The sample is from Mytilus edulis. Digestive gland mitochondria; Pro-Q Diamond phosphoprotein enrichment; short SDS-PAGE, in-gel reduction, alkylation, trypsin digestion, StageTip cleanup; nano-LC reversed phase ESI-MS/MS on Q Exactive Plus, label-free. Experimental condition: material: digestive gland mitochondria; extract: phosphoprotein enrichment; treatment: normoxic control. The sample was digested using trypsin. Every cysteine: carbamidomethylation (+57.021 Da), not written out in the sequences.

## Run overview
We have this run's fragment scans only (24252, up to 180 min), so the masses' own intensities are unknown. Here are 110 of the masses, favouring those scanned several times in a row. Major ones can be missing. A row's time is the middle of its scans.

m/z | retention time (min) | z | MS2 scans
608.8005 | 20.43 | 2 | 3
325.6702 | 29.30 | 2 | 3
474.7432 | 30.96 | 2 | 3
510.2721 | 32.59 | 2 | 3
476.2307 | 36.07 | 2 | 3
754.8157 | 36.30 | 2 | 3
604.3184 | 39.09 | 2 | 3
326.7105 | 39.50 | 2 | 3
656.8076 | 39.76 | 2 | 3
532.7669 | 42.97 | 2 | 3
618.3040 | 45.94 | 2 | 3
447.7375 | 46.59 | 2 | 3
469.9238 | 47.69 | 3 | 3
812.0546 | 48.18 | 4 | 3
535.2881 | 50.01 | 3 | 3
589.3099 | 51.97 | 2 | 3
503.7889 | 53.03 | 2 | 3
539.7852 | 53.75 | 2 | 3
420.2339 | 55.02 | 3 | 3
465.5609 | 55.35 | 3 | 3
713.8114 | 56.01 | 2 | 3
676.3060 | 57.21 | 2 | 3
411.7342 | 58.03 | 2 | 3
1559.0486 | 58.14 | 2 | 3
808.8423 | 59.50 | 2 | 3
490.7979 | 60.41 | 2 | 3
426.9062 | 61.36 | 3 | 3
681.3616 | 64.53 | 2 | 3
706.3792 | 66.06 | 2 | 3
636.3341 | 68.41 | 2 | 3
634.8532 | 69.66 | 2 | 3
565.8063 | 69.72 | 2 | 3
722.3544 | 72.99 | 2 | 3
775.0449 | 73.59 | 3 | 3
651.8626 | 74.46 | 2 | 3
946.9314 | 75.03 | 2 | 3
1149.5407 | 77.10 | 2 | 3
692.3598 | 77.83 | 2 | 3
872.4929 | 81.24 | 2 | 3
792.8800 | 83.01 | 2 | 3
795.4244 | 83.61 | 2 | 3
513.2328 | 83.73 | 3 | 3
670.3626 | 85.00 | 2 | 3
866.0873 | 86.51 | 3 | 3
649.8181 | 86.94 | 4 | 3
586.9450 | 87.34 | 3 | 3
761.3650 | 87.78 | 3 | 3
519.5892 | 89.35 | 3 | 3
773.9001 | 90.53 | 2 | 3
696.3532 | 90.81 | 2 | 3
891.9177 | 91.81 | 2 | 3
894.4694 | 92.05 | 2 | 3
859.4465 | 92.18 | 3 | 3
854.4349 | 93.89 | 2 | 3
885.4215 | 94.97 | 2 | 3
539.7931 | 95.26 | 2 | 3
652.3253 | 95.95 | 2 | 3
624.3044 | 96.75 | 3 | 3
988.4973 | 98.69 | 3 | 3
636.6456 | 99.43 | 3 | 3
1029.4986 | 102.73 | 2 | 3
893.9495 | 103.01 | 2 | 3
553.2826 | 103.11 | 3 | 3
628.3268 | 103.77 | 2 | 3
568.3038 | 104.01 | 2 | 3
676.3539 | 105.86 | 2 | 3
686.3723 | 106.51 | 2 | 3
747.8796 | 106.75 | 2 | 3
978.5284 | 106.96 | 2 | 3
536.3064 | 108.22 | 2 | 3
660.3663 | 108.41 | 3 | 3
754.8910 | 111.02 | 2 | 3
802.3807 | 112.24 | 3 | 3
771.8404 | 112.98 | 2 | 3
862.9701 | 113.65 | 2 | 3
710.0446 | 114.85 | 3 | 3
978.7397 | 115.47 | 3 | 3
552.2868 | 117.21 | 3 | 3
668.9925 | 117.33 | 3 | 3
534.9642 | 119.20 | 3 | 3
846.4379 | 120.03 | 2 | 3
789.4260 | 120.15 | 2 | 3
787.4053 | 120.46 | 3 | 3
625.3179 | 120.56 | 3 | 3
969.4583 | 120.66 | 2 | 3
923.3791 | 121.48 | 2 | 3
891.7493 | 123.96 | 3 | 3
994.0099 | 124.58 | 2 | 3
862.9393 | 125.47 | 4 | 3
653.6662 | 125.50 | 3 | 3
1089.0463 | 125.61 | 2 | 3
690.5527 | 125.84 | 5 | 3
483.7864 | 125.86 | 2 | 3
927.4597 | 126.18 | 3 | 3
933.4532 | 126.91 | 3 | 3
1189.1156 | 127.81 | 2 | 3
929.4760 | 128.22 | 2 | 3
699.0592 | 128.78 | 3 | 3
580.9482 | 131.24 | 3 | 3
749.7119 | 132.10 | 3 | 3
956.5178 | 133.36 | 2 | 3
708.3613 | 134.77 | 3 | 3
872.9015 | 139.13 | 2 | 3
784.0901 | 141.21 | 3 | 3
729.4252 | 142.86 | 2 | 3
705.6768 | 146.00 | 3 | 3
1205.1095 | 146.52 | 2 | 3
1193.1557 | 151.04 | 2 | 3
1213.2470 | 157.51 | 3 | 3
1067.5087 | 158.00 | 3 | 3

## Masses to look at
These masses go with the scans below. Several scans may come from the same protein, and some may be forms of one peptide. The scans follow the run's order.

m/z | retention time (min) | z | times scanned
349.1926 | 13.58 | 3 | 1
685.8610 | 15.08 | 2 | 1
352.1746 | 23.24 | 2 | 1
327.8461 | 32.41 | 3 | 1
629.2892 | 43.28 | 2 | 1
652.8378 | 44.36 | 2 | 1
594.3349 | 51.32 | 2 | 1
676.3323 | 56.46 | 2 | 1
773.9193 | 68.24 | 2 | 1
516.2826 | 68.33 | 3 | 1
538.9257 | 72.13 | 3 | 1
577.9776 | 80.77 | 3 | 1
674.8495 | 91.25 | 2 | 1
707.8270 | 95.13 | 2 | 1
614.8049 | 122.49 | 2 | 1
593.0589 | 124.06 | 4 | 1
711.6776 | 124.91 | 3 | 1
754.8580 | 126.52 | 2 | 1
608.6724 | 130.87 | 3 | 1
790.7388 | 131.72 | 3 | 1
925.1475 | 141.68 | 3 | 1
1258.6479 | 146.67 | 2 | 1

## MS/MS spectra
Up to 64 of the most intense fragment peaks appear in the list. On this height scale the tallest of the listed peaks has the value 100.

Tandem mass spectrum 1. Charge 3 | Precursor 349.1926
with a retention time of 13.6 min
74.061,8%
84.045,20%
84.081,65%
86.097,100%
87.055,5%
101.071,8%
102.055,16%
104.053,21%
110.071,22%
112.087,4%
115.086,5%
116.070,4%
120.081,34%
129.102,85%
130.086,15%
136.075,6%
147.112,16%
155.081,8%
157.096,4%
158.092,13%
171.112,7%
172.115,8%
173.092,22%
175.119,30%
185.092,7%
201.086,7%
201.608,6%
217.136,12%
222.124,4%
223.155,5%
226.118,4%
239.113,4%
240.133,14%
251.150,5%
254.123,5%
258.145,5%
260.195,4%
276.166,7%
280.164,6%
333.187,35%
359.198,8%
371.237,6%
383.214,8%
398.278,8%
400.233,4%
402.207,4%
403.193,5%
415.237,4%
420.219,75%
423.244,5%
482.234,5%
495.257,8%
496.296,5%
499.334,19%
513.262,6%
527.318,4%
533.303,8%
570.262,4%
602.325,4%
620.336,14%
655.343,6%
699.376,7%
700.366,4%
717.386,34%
Matched peaks:
  175.12 y1 +R
  276.17 y2 +T
  333.19 y3 +G
  420.22 y4 +S
  533.30 y5 +L
  620.34 y6 +S
  717.39 y7 +P
  359.20 y7^2
  423.24 y8^2 +K
  201.09 b2 +AE
  513.26 b5 +KPS
  158.09 y1-NH3
  402.21 y4-H2O
  403.19 y4-NH3
  201.61 y4-H2O^2
  602.33 y6-H2O
  699.38 y7-H2O
  700.37 y7-NH3
  495.26 b5-H2O
  173.09 a2
  157.10 int(PS-CO)
  185.09 int(PS)
  240.13 int(EK-H2O)
  258.15 int(EK)
  74.06 immonium T
  84.05 immonium E-H2O
  84.08 immonium K-NH3
  86.10 immonium L/I
  102.06 immonium E
  112.09 immonium R-NH3
Call: AEKPSLSGTR [0.99]
Protein: 5MP1/2-like HEAT domain-containing protein (MEDL_25034, A0A8S3RS40)

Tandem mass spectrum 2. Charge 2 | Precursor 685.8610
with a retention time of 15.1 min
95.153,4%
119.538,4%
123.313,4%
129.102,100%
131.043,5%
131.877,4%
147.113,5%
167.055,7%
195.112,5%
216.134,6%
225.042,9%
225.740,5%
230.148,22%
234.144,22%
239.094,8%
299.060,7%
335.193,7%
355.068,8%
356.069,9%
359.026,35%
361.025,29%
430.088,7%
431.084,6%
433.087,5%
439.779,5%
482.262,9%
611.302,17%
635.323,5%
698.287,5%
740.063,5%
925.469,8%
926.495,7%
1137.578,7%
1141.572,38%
Matched peaks:
  147.11 y1 +K
  234.14 y2 +S
  335.19 y3 +T
  482.26 y4 +F
  611.30 y5 +E
  1141.57 y10
  230.15 b2 +TK
  1137.58 b10
  129.10 y1-H2O
  216.13 y2-H2O
Call: TKTDSKVEFTSK [0.99]
Protein: VDAC2 (MEDL_32492, A0A8S3SPQ5)

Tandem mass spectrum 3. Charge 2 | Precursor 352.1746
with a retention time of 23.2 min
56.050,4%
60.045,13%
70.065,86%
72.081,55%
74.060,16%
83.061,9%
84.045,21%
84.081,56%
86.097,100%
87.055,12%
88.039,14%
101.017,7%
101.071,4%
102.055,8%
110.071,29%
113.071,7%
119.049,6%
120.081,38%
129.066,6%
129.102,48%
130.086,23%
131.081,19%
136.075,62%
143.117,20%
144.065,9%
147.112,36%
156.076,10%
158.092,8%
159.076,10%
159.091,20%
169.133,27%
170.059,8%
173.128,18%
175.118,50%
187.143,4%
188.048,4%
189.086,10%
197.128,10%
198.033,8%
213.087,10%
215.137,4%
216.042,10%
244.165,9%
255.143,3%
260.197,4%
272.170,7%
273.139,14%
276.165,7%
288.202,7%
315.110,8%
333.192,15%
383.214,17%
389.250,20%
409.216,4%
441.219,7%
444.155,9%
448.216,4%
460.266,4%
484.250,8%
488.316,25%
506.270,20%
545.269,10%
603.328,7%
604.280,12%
Matched peaks: none
Call: unknown

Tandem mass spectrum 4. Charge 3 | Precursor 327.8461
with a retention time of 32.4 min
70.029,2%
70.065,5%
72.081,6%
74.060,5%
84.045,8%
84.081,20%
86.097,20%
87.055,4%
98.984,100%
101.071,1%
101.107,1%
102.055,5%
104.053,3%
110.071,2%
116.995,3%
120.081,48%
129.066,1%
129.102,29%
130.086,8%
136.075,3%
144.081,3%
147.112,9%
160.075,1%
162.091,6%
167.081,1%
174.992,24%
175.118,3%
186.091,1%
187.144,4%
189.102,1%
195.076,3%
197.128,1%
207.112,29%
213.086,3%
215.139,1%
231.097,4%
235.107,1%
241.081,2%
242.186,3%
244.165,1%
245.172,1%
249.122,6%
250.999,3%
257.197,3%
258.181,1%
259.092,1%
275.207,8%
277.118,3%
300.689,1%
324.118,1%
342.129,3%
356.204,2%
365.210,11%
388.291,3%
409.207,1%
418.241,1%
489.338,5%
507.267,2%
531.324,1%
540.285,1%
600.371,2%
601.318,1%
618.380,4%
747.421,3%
Matched peaks:
  147.11 y1 +K
  74.06 y1^2
  275.21 y2 +K
  388.29 y3 +L
  489.34 y4 +T
  245.17 y4^2
  618.38 y5 +E
  747.42 y6 +E
  235.11 b2 +SF
  129.10 y1-H2O
  130.09 y1-NH3
  257.20 y2-H2O
  258.18 y2-NH3
  600.37 y5-H2O
  300.69 y5-H2O^2
  365.21 y6-H2O^2
  409.21 b7-H2O^2
  207.11 a2
  84.05 immonium E-H2O
  84.08 immonium K-NH3
  86.10 immonium L/I
  101.11 immonium K
  102.06 immonium E
  120.08 immonium F
Call: SFEETLKK [0.99]
Protein: 5MP1/2-like HEAT domain-containing protein (MEDL_25034, A0A8S3RS40)

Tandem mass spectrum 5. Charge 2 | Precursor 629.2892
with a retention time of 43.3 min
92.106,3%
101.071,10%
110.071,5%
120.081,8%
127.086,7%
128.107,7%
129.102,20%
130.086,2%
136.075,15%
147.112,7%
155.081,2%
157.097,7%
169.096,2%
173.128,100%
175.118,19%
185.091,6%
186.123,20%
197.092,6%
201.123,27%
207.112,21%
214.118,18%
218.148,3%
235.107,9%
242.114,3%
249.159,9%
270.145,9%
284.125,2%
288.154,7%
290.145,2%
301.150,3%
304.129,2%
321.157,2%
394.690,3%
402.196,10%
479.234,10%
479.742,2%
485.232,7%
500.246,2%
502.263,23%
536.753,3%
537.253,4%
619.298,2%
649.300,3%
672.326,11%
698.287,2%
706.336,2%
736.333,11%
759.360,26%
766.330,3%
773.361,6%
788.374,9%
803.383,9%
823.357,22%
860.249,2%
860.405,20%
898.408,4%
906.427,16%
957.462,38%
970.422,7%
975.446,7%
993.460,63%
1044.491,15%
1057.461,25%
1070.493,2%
Matched peaks:
  175.12 y1 +R
  502.26 y4 +PTE
  649.30 y5 +M[+15.9949]
  736.33 y6 +S
  823.36 y7 +S
  970.42 y8 +F
  1057.46 y9 +S
  201.12 b2 +TV
  288.15 b3 +S
  485.23 y4-NH3
  672.33 y6-CH4SO
  759.36 y7-CH4SO
  906.43 y8-CH4SO
  993.46 y9-CH4SO
  270.15 b3-H2O
  173.13 a2
  120.08 immonium F
Call: TVSFSSM[+15.9949]PTER [0.90]
Protein: PLCL2 (MEDL_67251, A0A8S3VPE6)

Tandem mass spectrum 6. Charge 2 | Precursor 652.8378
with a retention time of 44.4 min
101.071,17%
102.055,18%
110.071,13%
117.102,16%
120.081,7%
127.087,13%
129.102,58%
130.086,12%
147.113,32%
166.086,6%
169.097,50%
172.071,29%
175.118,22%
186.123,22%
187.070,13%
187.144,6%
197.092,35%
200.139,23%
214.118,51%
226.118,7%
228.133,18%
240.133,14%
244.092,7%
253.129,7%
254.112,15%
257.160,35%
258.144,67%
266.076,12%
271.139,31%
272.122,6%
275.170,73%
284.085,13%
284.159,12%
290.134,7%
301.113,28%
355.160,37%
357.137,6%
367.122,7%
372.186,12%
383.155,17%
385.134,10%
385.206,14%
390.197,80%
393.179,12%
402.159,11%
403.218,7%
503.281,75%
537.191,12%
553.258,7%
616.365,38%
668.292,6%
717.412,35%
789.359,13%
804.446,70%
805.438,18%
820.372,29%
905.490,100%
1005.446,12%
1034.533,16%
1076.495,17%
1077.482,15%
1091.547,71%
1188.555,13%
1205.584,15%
Matched peaks:
  147.11 y1 +K
  275.17 y2 +Q
  390.20 y3 +D
  503.28 y4 +I
  616.37 y5 +I
  717.41 y6 +T
  804.45 y7 +S
  905.49 y8 +T
  1034.53 y9 +E
  1091.55 y10 +G
  214.12 b2 +VN
  271.14 b3 +G
  129.10 y1-H2O
  130.09 y1-NH3
  257.16 y2-H2O
  258.14 y2-NH3
  372.19 y3-H2O
  197.09 b2-NH3
  253.13 b3-H2O
  254.11 b3-NH3
  383.16 b4-NH3
  186.12 a2
  172.07 int(NG)
  187.07 int(GE)
  244.09 int(DQ)
  272.12 int(TST-H2O)
  290.13 int(TST)
  301.11 int(NGE)
  402.16 int(NGET)
  403.22 int(TSTI)
  101.07 immonium Q
  102.06 immonium E
Call: VNGETSTIIDQK [0.99]
Protein: Malectin-B,Malectin-A,Malectin (MEDL_4312, A0A8S3Q367)

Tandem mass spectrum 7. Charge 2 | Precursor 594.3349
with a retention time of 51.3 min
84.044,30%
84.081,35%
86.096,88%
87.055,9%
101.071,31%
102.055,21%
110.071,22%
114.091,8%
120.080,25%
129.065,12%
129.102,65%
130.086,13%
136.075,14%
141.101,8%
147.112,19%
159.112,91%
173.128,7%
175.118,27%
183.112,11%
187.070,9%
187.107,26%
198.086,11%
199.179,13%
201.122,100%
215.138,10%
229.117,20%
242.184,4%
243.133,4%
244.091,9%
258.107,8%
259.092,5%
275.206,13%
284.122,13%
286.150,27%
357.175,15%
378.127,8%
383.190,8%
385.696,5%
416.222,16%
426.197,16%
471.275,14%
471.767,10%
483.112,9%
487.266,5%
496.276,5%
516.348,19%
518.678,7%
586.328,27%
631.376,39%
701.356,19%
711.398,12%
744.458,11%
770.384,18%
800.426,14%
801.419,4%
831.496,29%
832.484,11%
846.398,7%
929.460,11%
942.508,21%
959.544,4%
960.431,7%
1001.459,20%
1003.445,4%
Matched peaks:
  147.11 y1 +K
  275.21 y2 +K
  516.35 y5 +GAL
  631.38 y6 +N[+0.9840]
  744.46 y7 +I
  831.50 y8 +S
  959.54 y9 +Q
  229.12 b2 +DI
  357.18 b3 +Q
  129.10 y1-H2O
  130.09 y1-NH3
  471.28 y9-H2O^2
  471.77 y9-NH3^2
  426.20 b4-H2O
  201.12 a2
  244.09 int(N[+0.9840]GA)
  84.04 immonium Q-NH3
  84.08 immonium K-NH3
  86.10 immonium L/I
  101.07 immonium Q
Call: DIQSIN[+0.9840]GALKK [0.99]
Protein: 5MP1/2-like HEAT domain-containing protein (MEDL_25034, A0A8S3RS40)

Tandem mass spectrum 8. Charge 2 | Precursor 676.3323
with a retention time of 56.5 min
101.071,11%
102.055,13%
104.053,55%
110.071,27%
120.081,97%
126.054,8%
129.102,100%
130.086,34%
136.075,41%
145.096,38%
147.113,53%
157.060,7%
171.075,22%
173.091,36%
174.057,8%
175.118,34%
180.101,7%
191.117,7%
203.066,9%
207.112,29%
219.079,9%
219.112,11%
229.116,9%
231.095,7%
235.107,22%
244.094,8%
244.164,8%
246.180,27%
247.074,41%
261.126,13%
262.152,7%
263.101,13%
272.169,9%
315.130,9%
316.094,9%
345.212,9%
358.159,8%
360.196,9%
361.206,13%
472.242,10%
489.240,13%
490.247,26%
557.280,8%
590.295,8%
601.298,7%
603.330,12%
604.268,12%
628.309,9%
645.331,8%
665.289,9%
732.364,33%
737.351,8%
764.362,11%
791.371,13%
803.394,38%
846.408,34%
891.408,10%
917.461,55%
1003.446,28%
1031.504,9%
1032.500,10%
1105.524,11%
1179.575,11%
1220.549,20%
Matched peaks:
  175.12 y1 +R
  360.20 y3 +GQ
  489.24 y4 +E
  604.27 y5 +D
  732.36 y6 +K
  803.39 y7 +A
  1031.50 y9 +DL
  173.09 b2 +TA
  601.30 b6-H2O
  145.10 a2
  315.13 int(EGQ)
  101.07 immonium Q
  102.06 immonium E
  120.08 immonium F
  1032.50 y9 iso1
Call: TAFDLAKDEGQR selected as M+1 [0.90]
Protein: ARAP1 (MEDL_31738, A0A8S3SJB3)

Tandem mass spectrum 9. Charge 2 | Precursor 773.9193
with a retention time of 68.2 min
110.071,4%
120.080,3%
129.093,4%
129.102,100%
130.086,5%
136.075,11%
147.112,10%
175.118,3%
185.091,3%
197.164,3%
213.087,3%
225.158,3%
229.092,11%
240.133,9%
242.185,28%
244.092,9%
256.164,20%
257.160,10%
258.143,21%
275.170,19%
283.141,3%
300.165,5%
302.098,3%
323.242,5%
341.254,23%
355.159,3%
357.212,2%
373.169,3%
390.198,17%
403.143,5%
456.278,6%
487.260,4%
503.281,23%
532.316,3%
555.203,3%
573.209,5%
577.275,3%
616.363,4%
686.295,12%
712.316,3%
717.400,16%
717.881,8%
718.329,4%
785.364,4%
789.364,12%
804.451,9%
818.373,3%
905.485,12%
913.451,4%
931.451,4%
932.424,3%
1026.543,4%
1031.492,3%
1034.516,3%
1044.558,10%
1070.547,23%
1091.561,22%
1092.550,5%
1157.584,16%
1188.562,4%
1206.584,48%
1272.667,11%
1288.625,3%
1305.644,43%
Against scan 6, this peptide measures about 242.16 Da heavier. Recurring here: that scan's y2, y3, y4, y5, y7, y8, y9 and y10. Moved by the same mass: scan 6's b2 to 456.28 (b4 here).
Matched peaks:
  147.11 y1 +K
  275.17 y2 +Q
  390.20 y3 +D
  503.28 y4 +I
  616.36 y5 +I
  804.45 y7 +ST
  905.49 y8 +T
  1034.52 y9 +E
  1091.56 y10 +G
  1206.58 y11 +N[+0.9840]
  1305.64 y12 +V
  242.19 b2 +LK
  341.25 b3 +V
  456.28 b4 +N[+0.9840]
  1044.56 b10
  1272.67 b12 +ID
  129.10 y1-H2O
  130.09 y1-NH3
  257.16 y2-H2O
  258.14 y2-NH3
  373.17 y3-NH3
  1188.56 y11-H2O
  1288.63 y12-NH3
  225.16 b2-NH3
  323.24 b3-H2O
  913.45 b9-H2O
  1026.54 b10-H2O
  244.09 int(DQ)
  302.10 int(N[+0.9840]GE)
  403.14 int(N[+0.9840]GET)
Call: LKVN[+0.9840]GETSTIIDQK [0.98]
Protein: Malectin-B,Malectin-A,Malectin (MEDL_4312, A0A8S3Q367)

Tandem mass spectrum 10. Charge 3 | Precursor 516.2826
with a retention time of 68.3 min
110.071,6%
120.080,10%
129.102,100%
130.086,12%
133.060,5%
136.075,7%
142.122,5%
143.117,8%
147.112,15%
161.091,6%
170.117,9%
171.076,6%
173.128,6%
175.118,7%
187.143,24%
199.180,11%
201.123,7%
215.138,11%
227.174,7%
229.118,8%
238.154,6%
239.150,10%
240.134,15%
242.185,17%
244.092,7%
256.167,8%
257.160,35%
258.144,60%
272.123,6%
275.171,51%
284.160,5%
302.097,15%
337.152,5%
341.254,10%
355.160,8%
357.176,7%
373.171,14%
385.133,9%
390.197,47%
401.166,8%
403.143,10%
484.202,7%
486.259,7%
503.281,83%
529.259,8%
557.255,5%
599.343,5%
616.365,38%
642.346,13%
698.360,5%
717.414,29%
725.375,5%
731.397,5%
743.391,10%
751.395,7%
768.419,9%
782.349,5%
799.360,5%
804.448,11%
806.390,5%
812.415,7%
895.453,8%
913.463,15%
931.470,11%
The same neutral mass as scan 9, in a different charge state and at about the same time. The peaks in common include scan 9's b2, b3, y1, y2, y3, y4, y5 and y7.
Matched peaks:
  147.11 y1 +K
  275.17 y2 +Q
  390.20 y3 +D
  503.28 y4 +I
  616.37 y5 +I
  717.41 y6 +T
  804.45 y7 +S
  242.19 b2 +LK
  341.25 b3 +V
  642.35 b6 +N[+0.9840]GE
  743.39 b7 +T
  931.47 b9 +ST
  129.10 y1-H2O
  130.09 y1-NH3
  257.16 y2-H2O
  258.14 y2-NH3
  373.17 y3-NH3
  486.26 y4-NH3
  599.34 y5-NH3
  725.38 b7-H2O
  812.42 b8-H2O
  913.46 b9-H2O
  187.14 int(TI-CO)
  199.18 int(II-CO)
  201.12 int(ID-CO)
  215.14 int(TI)
  227.17 int(II)
  229.12 int(ID)
  244.09 int(DQ)
  272.12 int(VN[+0.9840]G)
  302.10 int(N[+0.9840]GE)
  357.18 int(IDQ)
  401.17 int(VN[+0.9840]GE)
  403.14 int(N[+0.9840]GET)
Call: LKVN[+0.9840]GETSTIIDQK [0.80]
Protein: Malectin-B,Malectin-A,Malectin (MEDL_4312, A0A8S3Q367), if the peptide is right

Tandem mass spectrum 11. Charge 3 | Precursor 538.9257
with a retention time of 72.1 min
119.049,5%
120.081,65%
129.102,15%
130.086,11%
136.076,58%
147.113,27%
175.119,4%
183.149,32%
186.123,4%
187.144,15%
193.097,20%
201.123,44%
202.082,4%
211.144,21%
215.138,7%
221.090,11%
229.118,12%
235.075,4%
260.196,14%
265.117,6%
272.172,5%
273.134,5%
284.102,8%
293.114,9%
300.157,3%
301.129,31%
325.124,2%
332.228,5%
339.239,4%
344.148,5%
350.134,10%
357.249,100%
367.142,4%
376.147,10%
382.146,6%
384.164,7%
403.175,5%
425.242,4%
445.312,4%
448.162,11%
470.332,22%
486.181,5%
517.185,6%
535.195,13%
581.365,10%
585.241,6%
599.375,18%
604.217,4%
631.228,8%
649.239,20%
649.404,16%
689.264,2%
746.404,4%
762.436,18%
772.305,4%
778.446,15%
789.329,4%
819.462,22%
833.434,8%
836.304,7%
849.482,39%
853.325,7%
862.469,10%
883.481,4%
Matched peaks:
  147.11 y1 +K
  260.20 y2 +I
  357.25 y3 +P
  470.33 y4 +I
  599.38 y5 +E
  762.44 y6 +Y
  819.46 y7 +G
  301.13 b2 +YH
  448.16 b3 +M[+15.9949]
  535.20 b4 +S
  649.24 b5 +N
  325.12 b5^2
  853.33 b7 +FG
  129.10 y1-H2O
  130.09 y1-NH3
  339.24 y3-H2O
  581.37 y5-H2O
  384.16 b3-CH4SO
  517.19 b4-H2O
  585.24 b5-CH4SO
  631.23 b5-H2O
  789.33 b7-CH4SO
  836.30 b7-NH3
  273.13 a2
  183.15 int(IP-CO)
  193.10 int(GY-CO)
  202.08 int(SN)
  211.14 int(IP)
  221.09 int(GY)
  235.08 int(M[+15.9949]S)
  265.12 int(YE-CO)
  293.11 int(YE)
  350.13 int(GYE)
  120.08 immonium F
  136.08 immonium Y
Call: YHM[+15.9949]SNFGYEIPIK [0.99]
Protein: Malectin-B,Malectin-A,Malectin (MEDL_4312, A0A8S3Q367)
Looks chimeric with: DIAEGFLGKK/2 at m/z 539.30, with b2 229.12, b3 300.16, y3 332.23, y4 445.31, y6 649.40, y7 778.45, y8 849.48

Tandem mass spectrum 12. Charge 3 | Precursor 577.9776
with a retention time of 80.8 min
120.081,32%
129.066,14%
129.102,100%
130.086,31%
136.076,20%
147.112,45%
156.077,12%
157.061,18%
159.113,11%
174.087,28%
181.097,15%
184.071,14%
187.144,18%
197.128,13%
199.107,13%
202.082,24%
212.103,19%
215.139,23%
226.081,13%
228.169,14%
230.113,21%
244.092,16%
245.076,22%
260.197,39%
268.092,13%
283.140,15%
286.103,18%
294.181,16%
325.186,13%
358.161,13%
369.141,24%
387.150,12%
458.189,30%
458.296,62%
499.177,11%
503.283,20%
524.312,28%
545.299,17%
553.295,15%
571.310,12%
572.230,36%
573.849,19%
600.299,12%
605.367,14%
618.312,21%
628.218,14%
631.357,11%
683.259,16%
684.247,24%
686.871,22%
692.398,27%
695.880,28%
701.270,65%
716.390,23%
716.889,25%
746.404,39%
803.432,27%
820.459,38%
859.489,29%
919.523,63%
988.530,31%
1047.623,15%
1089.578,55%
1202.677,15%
Matched peaks:
  147.11 y1 +K
  260.20 y2 +L
  503.28 y4 +NE
  618.31 y5 +D
  746.40 y6 +K
  859.49 y7 +I
  988.53 y8 +E
  1089.58 y9 +T
  545.30 y9^2
  1202.68 y10 +L
  716.39 y13^2 +GAT
  202.08 b2 +NS
  129.10 y1-H2O
  130.09 y1-NH3
  600.30 y5-H2O
  184.07 b2-H2O
  283.14 b3-H2O
  174.09 a2
  212.10 int(GAT-H2O)
  230.11 int(GAT)
  716.89 y13^2 iso1
Call: NSVGATLTEIKDNELK [0.99]
Protein: VPS13A_C (MEDL_26415, A0A8S3S0G9)

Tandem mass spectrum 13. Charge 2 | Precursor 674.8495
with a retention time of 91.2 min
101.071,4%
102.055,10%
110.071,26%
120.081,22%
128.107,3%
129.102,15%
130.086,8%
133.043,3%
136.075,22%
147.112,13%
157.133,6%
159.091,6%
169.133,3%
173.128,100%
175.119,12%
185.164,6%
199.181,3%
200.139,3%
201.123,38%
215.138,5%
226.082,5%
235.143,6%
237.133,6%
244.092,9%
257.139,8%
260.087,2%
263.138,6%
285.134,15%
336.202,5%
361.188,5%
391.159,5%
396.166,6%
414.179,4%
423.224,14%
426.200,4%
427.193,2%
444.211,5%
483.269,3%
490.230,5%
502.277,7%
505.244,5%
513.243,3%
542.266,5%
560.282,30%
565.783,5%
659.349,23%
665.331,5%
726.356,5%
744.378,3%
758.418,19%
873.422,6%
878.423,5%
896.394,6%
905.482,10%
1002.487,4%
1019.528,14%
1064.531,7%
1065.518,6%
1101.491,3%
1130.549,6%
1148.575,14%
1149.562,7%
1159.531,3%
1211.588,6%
Matched peaks:
  147.11 y1 +K
  423.22 y3 +FE
  560.28 y4 +H
  659.35 y5 +V
  758.42 y6 +V
  905.48 y7 +F
  1019.53 y8 +N
  1148.58 y9 +E
  201.12 b2 +SL
  444.21 b4 +EN
  129.10 y1-H2O
  130.09 y1-NH3
  542.27 y4-H2O
  565.78 y9-H2O^2
  426.20 b4-H2O
  173.13 a2
  226.08 int(EN-H2O)
  237.13 int(VH)
  244.09 int(EN)
  257.14 int(HF-CO)
  285.13 int(HF)
  336.20 int(VVH)
  361.19 int(NFV)
  391.16 int(ENF)
  396.17 int(HFE-H2O)
  414.18 int(HFE)
  483.27 int(FVVH)
  490.23 int(ENFV)
  513.24 int(VHFE)
  102.06 immonium E
  110.07 immonium H
  120.08 immonium F
Call: SLENFVVHFEK [0.99]
Protein: 5MP1/2-like HEAT domain-containing protein (MEDL_25034, A0A8S3RS40)

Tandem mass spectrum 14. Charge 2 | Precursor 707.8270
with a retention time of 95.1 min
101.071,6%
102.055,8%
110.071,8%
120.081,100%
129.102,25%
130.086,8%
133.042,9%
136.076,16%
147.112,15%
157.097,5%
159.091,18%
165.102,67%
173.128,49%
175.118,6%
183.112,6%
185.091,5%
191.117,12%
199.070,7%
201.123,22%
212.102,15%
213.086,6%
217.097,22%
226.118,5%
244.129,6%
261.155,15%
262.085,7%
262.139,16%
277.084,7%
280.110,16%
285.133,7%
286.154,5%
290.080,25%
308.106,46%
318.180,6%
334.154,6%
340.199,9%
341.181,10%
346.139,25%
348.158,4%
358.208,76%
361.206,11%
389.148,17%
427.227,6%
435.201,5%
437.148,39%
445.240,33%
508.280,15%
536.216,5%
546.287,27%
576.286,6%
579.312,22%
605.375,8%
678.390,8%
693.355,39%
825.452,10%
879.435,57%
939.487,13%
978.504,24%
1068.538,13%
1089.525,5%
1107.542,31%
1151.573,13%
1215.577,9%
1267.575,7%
Matched peaks:
  147.11 y1 +K
  261.16 y2 +N
  358.21 y3 +P
  445.24 y4 +S
  546.29 y5 +T
  693.36 y6 +F
  879.44 y7 +W
  978.50 y8 +V
  1107.54 y9 +E
  1267.58 y10 +C
  308.11 b2 +FC
  437.15 b3 +E
  536.22 b4 +V
  129.10 y1-H2O
  130.09 y1-NH3
  244.13 y2-NH3
  340.20 y3-H2O
  341.18 y3-NH3
  427.23 y4-H2O
  1089.53 y9-H2O
  280.11 a2
  157.10 int(SP-CO)
  185.09 int(SP)
  212.10 int(PN)
  262.09 int(CE-CO)
  286.15 int(VW)
  290.08 int(CE)
  334.15 int(WF)
  389.15 int(CEV)
  435.20 int(WFT)
  102.06 immonium E
  120.08 immonium F
  133.04 immonium C(cam)
  159.09 immonium W
Call: FCEVWFTSPNK [0.99]
Protein: Malectin-B,Malectin-A,Malectin (MEDL_4312, A0A8S3Q367)
Looks chimeric with: TVM[+15.9949]ENFVAFVDK/2 at m/z 708.35, with b2 201.12, y2 262.14, b3 348.16, y3 361.21, y5 579.31, y7 825.45, y8 939.49, y9 1068.54

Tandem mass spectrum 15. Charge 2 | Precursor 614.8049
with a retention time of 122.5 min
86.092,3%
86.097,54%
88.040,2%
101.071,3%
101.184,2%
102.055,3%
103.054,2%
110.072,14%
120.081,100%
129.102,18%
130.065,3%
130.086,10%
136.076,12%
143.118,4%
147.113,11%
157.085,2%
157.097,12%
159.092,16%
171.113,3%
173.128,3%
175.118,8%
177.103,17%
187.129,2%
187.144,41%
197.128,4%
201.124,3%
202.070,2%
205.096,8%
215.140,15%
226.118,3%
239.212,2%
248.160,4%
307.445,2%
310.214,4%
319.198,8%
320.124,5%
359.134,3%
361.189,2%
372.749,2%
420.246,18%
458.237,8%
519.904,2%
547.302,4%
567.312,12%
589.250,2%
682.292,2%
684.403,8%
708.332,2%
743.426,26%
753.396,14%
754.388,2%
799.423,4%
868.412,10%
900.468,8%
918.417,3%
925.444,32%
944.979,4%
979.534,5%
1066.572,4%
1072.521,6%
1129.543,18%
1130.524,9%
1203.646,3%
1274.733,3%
Matched peaks:
  147.11 y1 +K
  248.16 y2 +T
  319.20 y3 +A
  420.25 y4 +T
  567.31 y5 +F
  753.40 y6 +W
  868.41 y7 +D
  925.44 y8 +G
  1072.52 y9 +F
  1129.54 y10 +G
  157.10 b2 +VG
  361.19 b4 +FG
  130.09 y1-NH3
  129.10 a2
  177.10 int(GF-CO)
  205.10 int(GF)
  320.12 int(FGD)
  359.13 int(GDW)
  88.04 immonium D
  120.08 immonium F
  159.09 immonium W
Call: VGFGDWFTATK [0.99]
Protein: Uncharacterized protein (MEDL_53974, A0A8S3U7G1)

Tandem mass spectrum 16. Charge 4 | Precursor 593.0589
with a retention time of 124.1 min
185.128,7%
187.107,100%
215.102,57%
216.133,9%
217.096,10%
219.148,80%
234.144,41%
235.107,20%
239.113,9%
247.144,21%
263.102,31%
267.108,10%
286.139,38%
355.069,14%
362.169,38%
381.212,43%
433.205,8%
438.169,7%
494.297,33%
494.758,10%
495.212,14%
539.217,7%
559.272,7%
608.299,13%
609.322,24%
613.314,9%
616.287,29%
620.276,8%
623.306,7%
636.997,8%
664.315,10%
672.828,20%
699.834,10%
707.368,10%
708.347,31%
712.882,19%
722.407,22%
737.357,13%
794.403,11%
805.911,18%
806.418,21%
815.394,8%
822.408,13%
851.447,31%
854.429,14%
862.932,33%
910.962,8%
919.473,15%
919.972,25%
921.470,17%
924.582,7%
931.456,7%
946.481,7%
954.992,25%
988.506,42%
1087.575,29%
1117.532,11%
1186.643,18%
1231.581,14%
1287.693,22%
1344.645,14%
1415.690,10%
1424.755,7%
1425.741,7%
Matched peaks:
  234.14 y2 +SK
  381.21 y3 +F
  494.30 y4 +I
  609.32 y5 +D
  722.41 y6 +L
  851.45 y7 +E
  988.51 y8 +H
  494.76 y8^2
  1087.58 y9 +V
  1186.64 y10 +V
  1287.69 y11 +T
  1424.76 y12 +H
  712.88 y12^2
  805.91 y14^2 +GE
  862.93 y15^2 +N
  919.47 y16^2 +L
  613.31 y16^3
  954.99 y17^2 +A
  637.00 y17^3
  247.14 b2 +VF
  362.17 b3 +D
  216.13 y2-H2O
  910.96 y16-NH3^2
  946.48 y17-NH3^2
  219.15 a2
  185.13 int(AL)
  187.11 int(DV-CO)
  215.10 int(DV)
  217.10 int(FS-H2O)
  235.11 int(FS)
  239.11 int(HT)
  263.10 int(FD)
  267.11 int(EH)
  286.14 int(DVA)
  433.21 int(FDVA)
  438.17 int(NGEH)
  806.42 y14^2 iso1
  919.97 y16^2 iso1
Call: VFDVALNGEHTVVHELDIFSK [0.99]
Protein: Malectin-B,Malectin-A,Malectin (MEDL_4312, A0A8S3Q367)

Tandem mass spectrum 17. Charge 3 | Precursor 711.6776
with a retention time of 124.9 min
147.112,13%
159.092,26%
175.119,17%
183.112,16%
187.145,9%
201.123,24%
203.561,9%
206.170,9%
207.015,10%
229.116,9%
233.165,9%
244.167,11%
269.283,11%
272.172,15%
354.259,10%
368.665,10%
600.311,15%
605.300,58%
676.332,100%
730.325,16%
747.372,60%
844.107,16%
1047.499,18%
Matched peaks:
  175.12 y1 +R
  605.30 y6
  676.33 y7 +A
  747.37 y8 +A
  1047.50 y10 +NW
  730.33 b7
  183.11 int(SL-H2O)
  201.12 int(SL)
  229.12 int(DL)
  159.09 immonium W
Call: VSDDLEAGVSLNWAAGSNATR [0.90]
Protein: VDAC2 (MEDL_32492, A0A8S3SPQ5)

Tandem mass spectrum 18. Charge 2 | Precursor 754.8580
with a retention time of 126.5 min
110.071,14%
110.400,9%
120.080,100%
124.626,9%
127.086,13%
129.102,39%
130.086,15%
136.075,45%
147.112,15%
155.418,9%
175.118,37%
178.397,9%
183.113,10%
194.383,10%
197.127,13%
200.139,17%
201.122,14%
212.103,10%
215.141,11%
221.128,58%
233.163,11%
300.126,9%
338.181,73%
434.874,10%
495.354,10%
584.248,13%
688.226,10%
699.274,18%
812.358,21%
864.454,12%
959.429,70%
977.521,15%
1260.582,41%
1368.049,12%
Matched peaks:
  175.12 y1 +R
  338.18 y2 +Y
  584.25 y4 +MD
  699.27 y5 +D
  812.36 y6 +I
  959.43 y7 +F
  1260.58 y10 +STL
  221.13 a2
  120.08 immonium F
  136.08 immonium Y
Call: TFSTLFIDMDYR [0.99]
Protein: SLC4A11 (MEDL_31981, A0A8S3SD04)

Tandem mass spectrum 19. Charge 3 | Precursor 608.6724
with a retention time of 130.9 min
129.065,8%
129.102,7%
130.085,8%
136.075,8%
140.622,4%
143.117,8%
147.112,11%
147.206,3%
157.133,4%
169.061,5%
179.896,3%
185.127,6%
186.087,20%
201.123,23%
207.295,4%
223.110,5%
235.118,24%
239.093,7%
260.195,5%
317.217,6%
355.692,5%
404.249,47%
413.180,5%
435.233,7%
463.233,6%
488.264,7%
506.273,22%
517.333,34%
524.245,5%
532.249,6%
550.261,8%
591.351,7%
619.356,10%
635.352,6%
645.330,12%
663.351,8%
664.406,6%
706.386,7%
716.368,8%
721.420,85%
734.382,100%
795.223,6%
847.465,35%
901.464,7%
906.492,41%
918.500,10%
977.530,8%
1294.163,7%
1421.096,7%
Matched peaks:
  147.11 y1 +K
  260.20 y2 +I
  317.22 y3 +G
  404.25 y4 +S
  517.33 y5 +L
  664.41 y6 +F
  721.42 y7 +G
  906.49 y9 +GQ
  977.53 y10 +A
  463.23 b4
  550.26 b5 +S
  663.35 b6 +L
  734.38 b7 +A
  847.47 b8 +L
  918.50 b9 +A
  488.26 b10^2 +G
  129.10 y1-H2O
  130.09 y1-NH3
  223.11 b4-H2O^2
  532.25 b5-H2O
  645.33 b6-H2O
  716.37 b7-H2O
  201.12 a2
  435.23 a4
  635.35 a6
  706.39 a7
  129.07 int(AG)
  157.13 int(LA-CO)
  185.13 int(LA)
  186.09 int(GQ)
  235.12 int(PH)
  506.27 int(PHSLA)
  619.36 int(PHSLAL)
Call: DLPHSLALAGQGFLSGIK [0.99]
Protein: VPS13A_C (MEDL_26415, A0A8S3S0G9)

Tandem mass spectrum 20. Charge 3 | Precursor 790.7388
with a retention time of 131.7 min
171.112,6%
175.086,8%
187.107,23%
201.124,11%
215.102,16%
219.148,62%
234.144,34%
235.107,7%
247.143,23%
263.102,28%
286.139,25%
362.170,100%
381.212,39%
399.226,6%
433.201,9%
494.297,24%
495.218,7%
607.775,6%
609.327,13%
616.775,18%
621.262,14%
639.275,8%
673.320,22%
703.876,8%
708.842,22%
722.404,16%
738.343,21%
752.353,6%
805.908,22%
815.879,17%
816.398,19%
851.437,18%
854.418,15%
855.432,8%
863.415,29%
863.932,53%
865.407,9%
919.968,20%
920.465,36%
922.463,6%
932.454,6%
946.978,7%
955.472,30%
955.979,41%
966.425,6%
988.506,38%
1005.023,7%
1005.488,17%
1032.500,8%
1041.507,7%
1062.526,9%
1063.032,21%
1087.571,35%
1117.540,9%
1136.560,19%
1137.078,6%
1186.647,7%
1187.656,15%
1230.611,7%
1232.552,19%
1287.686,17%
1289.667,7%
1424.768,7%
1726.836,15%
Against scan 16, this peptide measures about 0.99 Da heavier. The peaks in common include that scan's y6, y7, y8, y9, y10, y11, y12 and y14^2. Shifted by that mass, divided by the ion's charge: that scan's y15^2 to 863.42, y16^2 to 919.97, y17^2 to 955.47.
Matched peaks:
  234.14 y2 +SK
  381.21 y3 +F
  494.30 y4 +I
  609.33 y5 +D
  722.40 y6 +L
  851.44 y7 +E
  988.51 y8 +H
  1087.57 y9 +V
  1186.65 y10 +V
  1287.69 y11 +T
  1424.77 y12 +H
  805.91 y14^2 +GE
  863.42 y15^2 +N[+0.9840]
  919.97 y16^2 +L
  955.47 y17^2 +A
  1005.02 y18^2 +V
  1062.53 y19^2 +D
  247.14 b2 +VF
  362.17 b3 +D
  703.88 y12-H2O^2
  854.42 y15-H2O^2
  946.98 y17-NH3^2
  816.40 b15-NH3^2
  219.15 a2
  171.11 int(VA)
  187.11 int(DV-CO)
  201.12 int(TV)
  215.10 int(DV)
  235.11 int(FS)
  263.10 int(FD)
  286.14 int(DVA)
  495.22 int(HELD)
  920.47 y16^2 iso1
  955.98 y17^2 iso1
  1063.03 y19^2 iso1
Call: VFDVALN[+0.9840]GEHTVVHELDIFSK [0.99]
Protein: Malectin-B,Malectin-A,Malectin (MEDL_4312, A0A8S3Q367)

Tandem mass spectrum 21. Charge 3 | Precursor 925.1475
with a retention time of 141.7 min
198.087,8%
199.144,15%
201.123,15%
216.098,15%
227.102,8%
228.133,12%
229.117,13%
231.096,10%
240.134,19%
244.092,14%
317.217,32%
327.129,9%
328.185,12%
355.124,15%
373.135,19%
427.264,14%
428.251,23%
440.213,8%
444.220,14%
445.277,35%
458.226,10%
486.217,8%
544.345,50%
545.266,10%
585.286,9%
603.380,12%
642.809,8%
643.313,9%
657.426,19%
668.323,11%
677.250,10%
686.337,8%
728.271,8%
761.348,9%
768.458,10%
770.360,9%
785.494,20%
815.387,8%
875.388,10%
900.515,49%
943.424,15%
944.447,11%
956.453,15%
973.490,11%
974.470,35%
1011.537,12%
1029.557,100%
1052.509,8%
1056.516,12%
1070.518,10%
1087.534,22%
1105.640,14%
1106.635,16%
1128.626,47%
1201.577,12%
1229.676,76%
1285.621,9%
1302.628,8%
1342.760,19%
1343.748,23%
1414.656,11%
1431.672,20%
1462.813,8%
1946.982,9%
Matched peaks:
  317.22 y3 +GLK
  445.28 y4 +Q
  544.35 y5 +V
  657.43 y6 +I
  785.49 y7 +Q
  900.52 y8 +D
  1029.56 y9 +E
  1128.63 y10 +V
  1229.68 y11 +T
  1342.76 y12 +I
  444.22 b3 +EKW
  545.27 b4 +T
  761.35 b6 +TD
  875.39 b7 +N
  974.47 b8 +V
  1087.53 b9 +L
  1201.58 b10 +N
  1302.63 b11 +T
  1431.67 b12 +E
  427.26 y4-H2O
  428.25 y4-NH3
  768.46 y7-NH3
  1011.54 y9-H2O
  240.13 b2-H2O
  956.45 b8-H2O
  1070.52 b9-NH3
  1285.62 b11-NH3
  642.81 b11-H2O^2
  643.31 b11-NH3^2
  1414.66 b12-NH3
  198.09 int(NT-H2O)
  201.12 int(TV)
  216.10 int(NT)
  228.13 int(LN)
  229.12 int(VE)
  231.10 int(TE)
  244.09 int(DQ)
  355.12 int(EDQ-H2O)
  373.14 int(EDQ)
  458.23 int(LNTE)
  486.22 int(EDQI)
Call: EKWTTDNVLNTEITVEDQIVQGLK [0.99]
Protein: VDAC2 (MEDL_32492, A0A8S3SPQ5)

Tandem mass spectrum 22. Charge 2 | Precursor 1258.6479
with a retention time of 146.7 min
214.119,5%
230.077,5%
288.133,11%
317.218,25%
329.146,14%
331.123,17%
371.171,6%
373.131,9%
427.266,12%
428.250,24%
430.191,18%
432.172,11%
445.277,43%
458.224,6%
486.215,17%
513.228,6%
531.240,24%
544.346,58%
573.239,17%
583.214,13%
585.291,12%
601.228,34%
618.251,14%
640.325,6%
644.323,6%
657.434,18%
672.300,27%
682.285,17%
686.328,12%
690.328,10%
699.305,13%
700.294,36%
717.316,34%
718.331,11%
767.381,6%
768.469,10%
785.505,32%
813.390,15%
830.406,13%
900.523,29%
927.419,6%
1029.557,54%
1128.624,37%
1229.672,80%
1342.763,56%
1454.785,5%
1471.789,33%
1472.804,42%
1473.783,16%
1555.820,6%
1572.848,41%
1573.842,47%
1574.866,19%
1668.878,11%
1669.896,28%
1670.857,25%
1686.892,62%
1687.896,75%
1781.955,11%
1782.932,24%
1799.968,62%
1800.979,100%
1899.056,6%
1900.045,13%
Against scan 21, this peptide measures about 257.14 Da lighter. Recurring here: that scan's y4, y5, y6, y8, y9, y10, y11 and y12. Shifted by that mass: that scan's b4 to 288.13 (b2 here), b7 to 618.25 (b5 here), b8 to 717.32 (b6 here), b9 to 830.41 (b7 here).
Matched peaks:
  317.22 y3 +GLK
  445.28 y4 +Q
  544.35 y5 +V
  657.43 y6 +I
  900.52 y8 +DQ
  1029.56 y9 +E
  1128.62 y10 +V
  1229.67 y11 +T
  1342.76 y12 +I
  1471.79 y13 +E
  1572.85 y14 +T
  1686.89 y15 +N
  1799.97 y16 +L
  1899.06 y17 +V
  288.13 b2 +WT
  618.25 b5 +TDN
  717.32 b6 +V
  830.41 b7 +L
  427.27 y4-H2O
  428.25 y4-NH3
  768.47 y7-NH3
  1454.79 y13-NH3
  1555.82 y14-NH3
  1668.88 y15-H2O
  1781.96 y16-H2O
  1782.93 y16-NH3
  371.17 b3-H2O
  601.23 b5-NH3
  699.31 b6-H2O
  700.29 b6-NH3
  927.42 b8-NH3
  214.12 int(NV)
  230.08 int(DN)
  329.15 int(DNV)
  331.12 int(TDN)
  430.19 int(TDNV)
  432.17 int(TTDN)
  458.22 int(LNTE)
  1472.80 y13 iso1
  1573.84 y14 iso1
  1687.90 y15 iso1
  1800.98 y16 iso1
  1900.05 y17 iso1
Call: WTTDNVLNTEITVEDQIVQGLK [0.99]
Protein: VDAC2 (MEDL_32492, A0A8S3SPQ5)

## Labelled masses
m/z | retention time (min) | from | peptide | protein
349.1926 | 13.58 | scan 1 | AEKPSLSGTR | 5MP1/2-like HEAT domain-containing protein (A0A8S3RS40)
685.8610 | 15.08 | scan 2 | TKTDSKVEFTSK | VDAC2 (A0A8S3SPQ5)
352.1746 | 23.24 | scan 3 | unknown | -
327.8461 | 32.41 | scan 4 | SFEETLKK | 5MP1/2-like HEAT domain-containing protein (A0A8S3RS40)
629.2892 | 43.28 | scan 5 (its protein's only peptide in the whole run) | TVSFSSM[+15.9949]PTER | PLCL2 (A0A8S3VPE6) (rests on one peptide)
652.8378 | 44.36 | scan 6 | VNGETSTIIDQK | Malectin-B,Malectin-A,Malectin (A0A8S3Q367)
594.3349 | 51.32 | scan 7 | DIQSIN[+0.9840]GALKK | 5MP1/2-like HEAT domain-containing protein (A0A8S3RS40)
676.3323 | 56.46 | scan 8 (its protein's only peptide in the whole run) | TAFDLAKDEGQR selected as M+1 | ARAP1 (A0A8S3SJB3) (rests on one peptide)
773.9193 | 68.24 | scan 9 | LKVN[+0.9840]GETSTIIDQK | Malectin-B,Malectin-A,Malectin (A0A8S3Q367)
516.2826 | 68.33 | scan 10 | LKVN[+0.9840]GETSTIIDQK (uncertain) | Malectin-B,Malectin-A,Malectin (A0A8S3Q367), if the peptide is right
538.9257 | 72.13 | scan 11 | YHM[+15.9949]SNFGYEIPIK | Malectin-B,Malectin-A,Malectin (A0A8S3Q367)
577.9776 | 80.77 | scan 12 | NSVGATLTEIKDNELK | VPS13A_C (A0A8S3S0G9)
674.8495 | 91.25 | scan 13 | SLENFVVHFEK | 5MP1/2-like HEAT domain-containing protein (A0A8S3RS40)
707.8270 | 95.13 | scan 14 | FCEVWFTSPNK | Malectin-B,Malectin-A,Malectin (A0A8S3Q367)
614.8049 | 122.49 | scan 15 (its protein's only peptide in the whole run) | VGFGDWFTATK | Uncharacterized protein (A0A8S3U7G1) (rests on one peptide)
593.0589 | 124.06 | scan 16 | VFDVALNGEHTVVHELDIFSK | Malectin-B,Malectin-A,Malectin (A0A8S3Q367)
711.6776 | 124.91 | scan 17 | VSDDLEAGVSLNWAAGSNATR | VDAC2 (A0A8S3SPQ5)
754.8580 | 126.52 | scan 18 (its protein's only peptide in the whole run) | TFSTLFIDMDYR | SLC4A11 (A0A8S3SD04) (rests on one peptide)
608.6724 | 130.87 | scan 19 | DLPHSLALAGQGFLSGIK | VPS13A_C (A0A8S3S0G9)
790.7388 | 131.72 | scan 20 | VFDVALN[+0.9840]GEHTVVHELDIFSK | Malectin-B,Malectin-A,Malectin (A0A8S3Q367)
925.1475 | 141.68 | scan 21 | EKWTTDNVLNTEITVEDQIVQGLK | VDAC2 (A0A8S3SPQ5)
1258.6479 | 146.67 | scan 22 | WTTDNVLNTEITVEDQIVQGLK | VDAC2 (A0A8S3SPQ5)

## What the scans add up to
- Scans 1, 4, 7 and 13: 4 peptides of 5MP1/2-like HEAT domain-containing protein (MEDL_25034, A0A8S3RS40). These scans cover residues 5-14, 131-138, 202-212 and 229-239 of its 313 residues.
- Scans 2, 17, 21 and 22: 4 peptides of VDAC2 (MEDL_32492, A0A8S3SPQ5). These scans cover residues 71-82, 111-134 and 236-256 of its 321 residues.
- Scans 6, 9, 11, 14, 16 and 20: 5 peptides of Malectin-B,Malectin-A,Malectin (MEDL_4312, A0A8S3Q367). These scans cover residues 99-111, 122-132, 134-154 and 174-187 of its 288 residues. Scan 10 may belong here too.
- Scans 12 and 19: 2 peptides of VPS13A_C (MEDL_26415, A0A8S3S0G9). These scans cover residues 1129-1144 and 1275-1292 of its 1500 residues.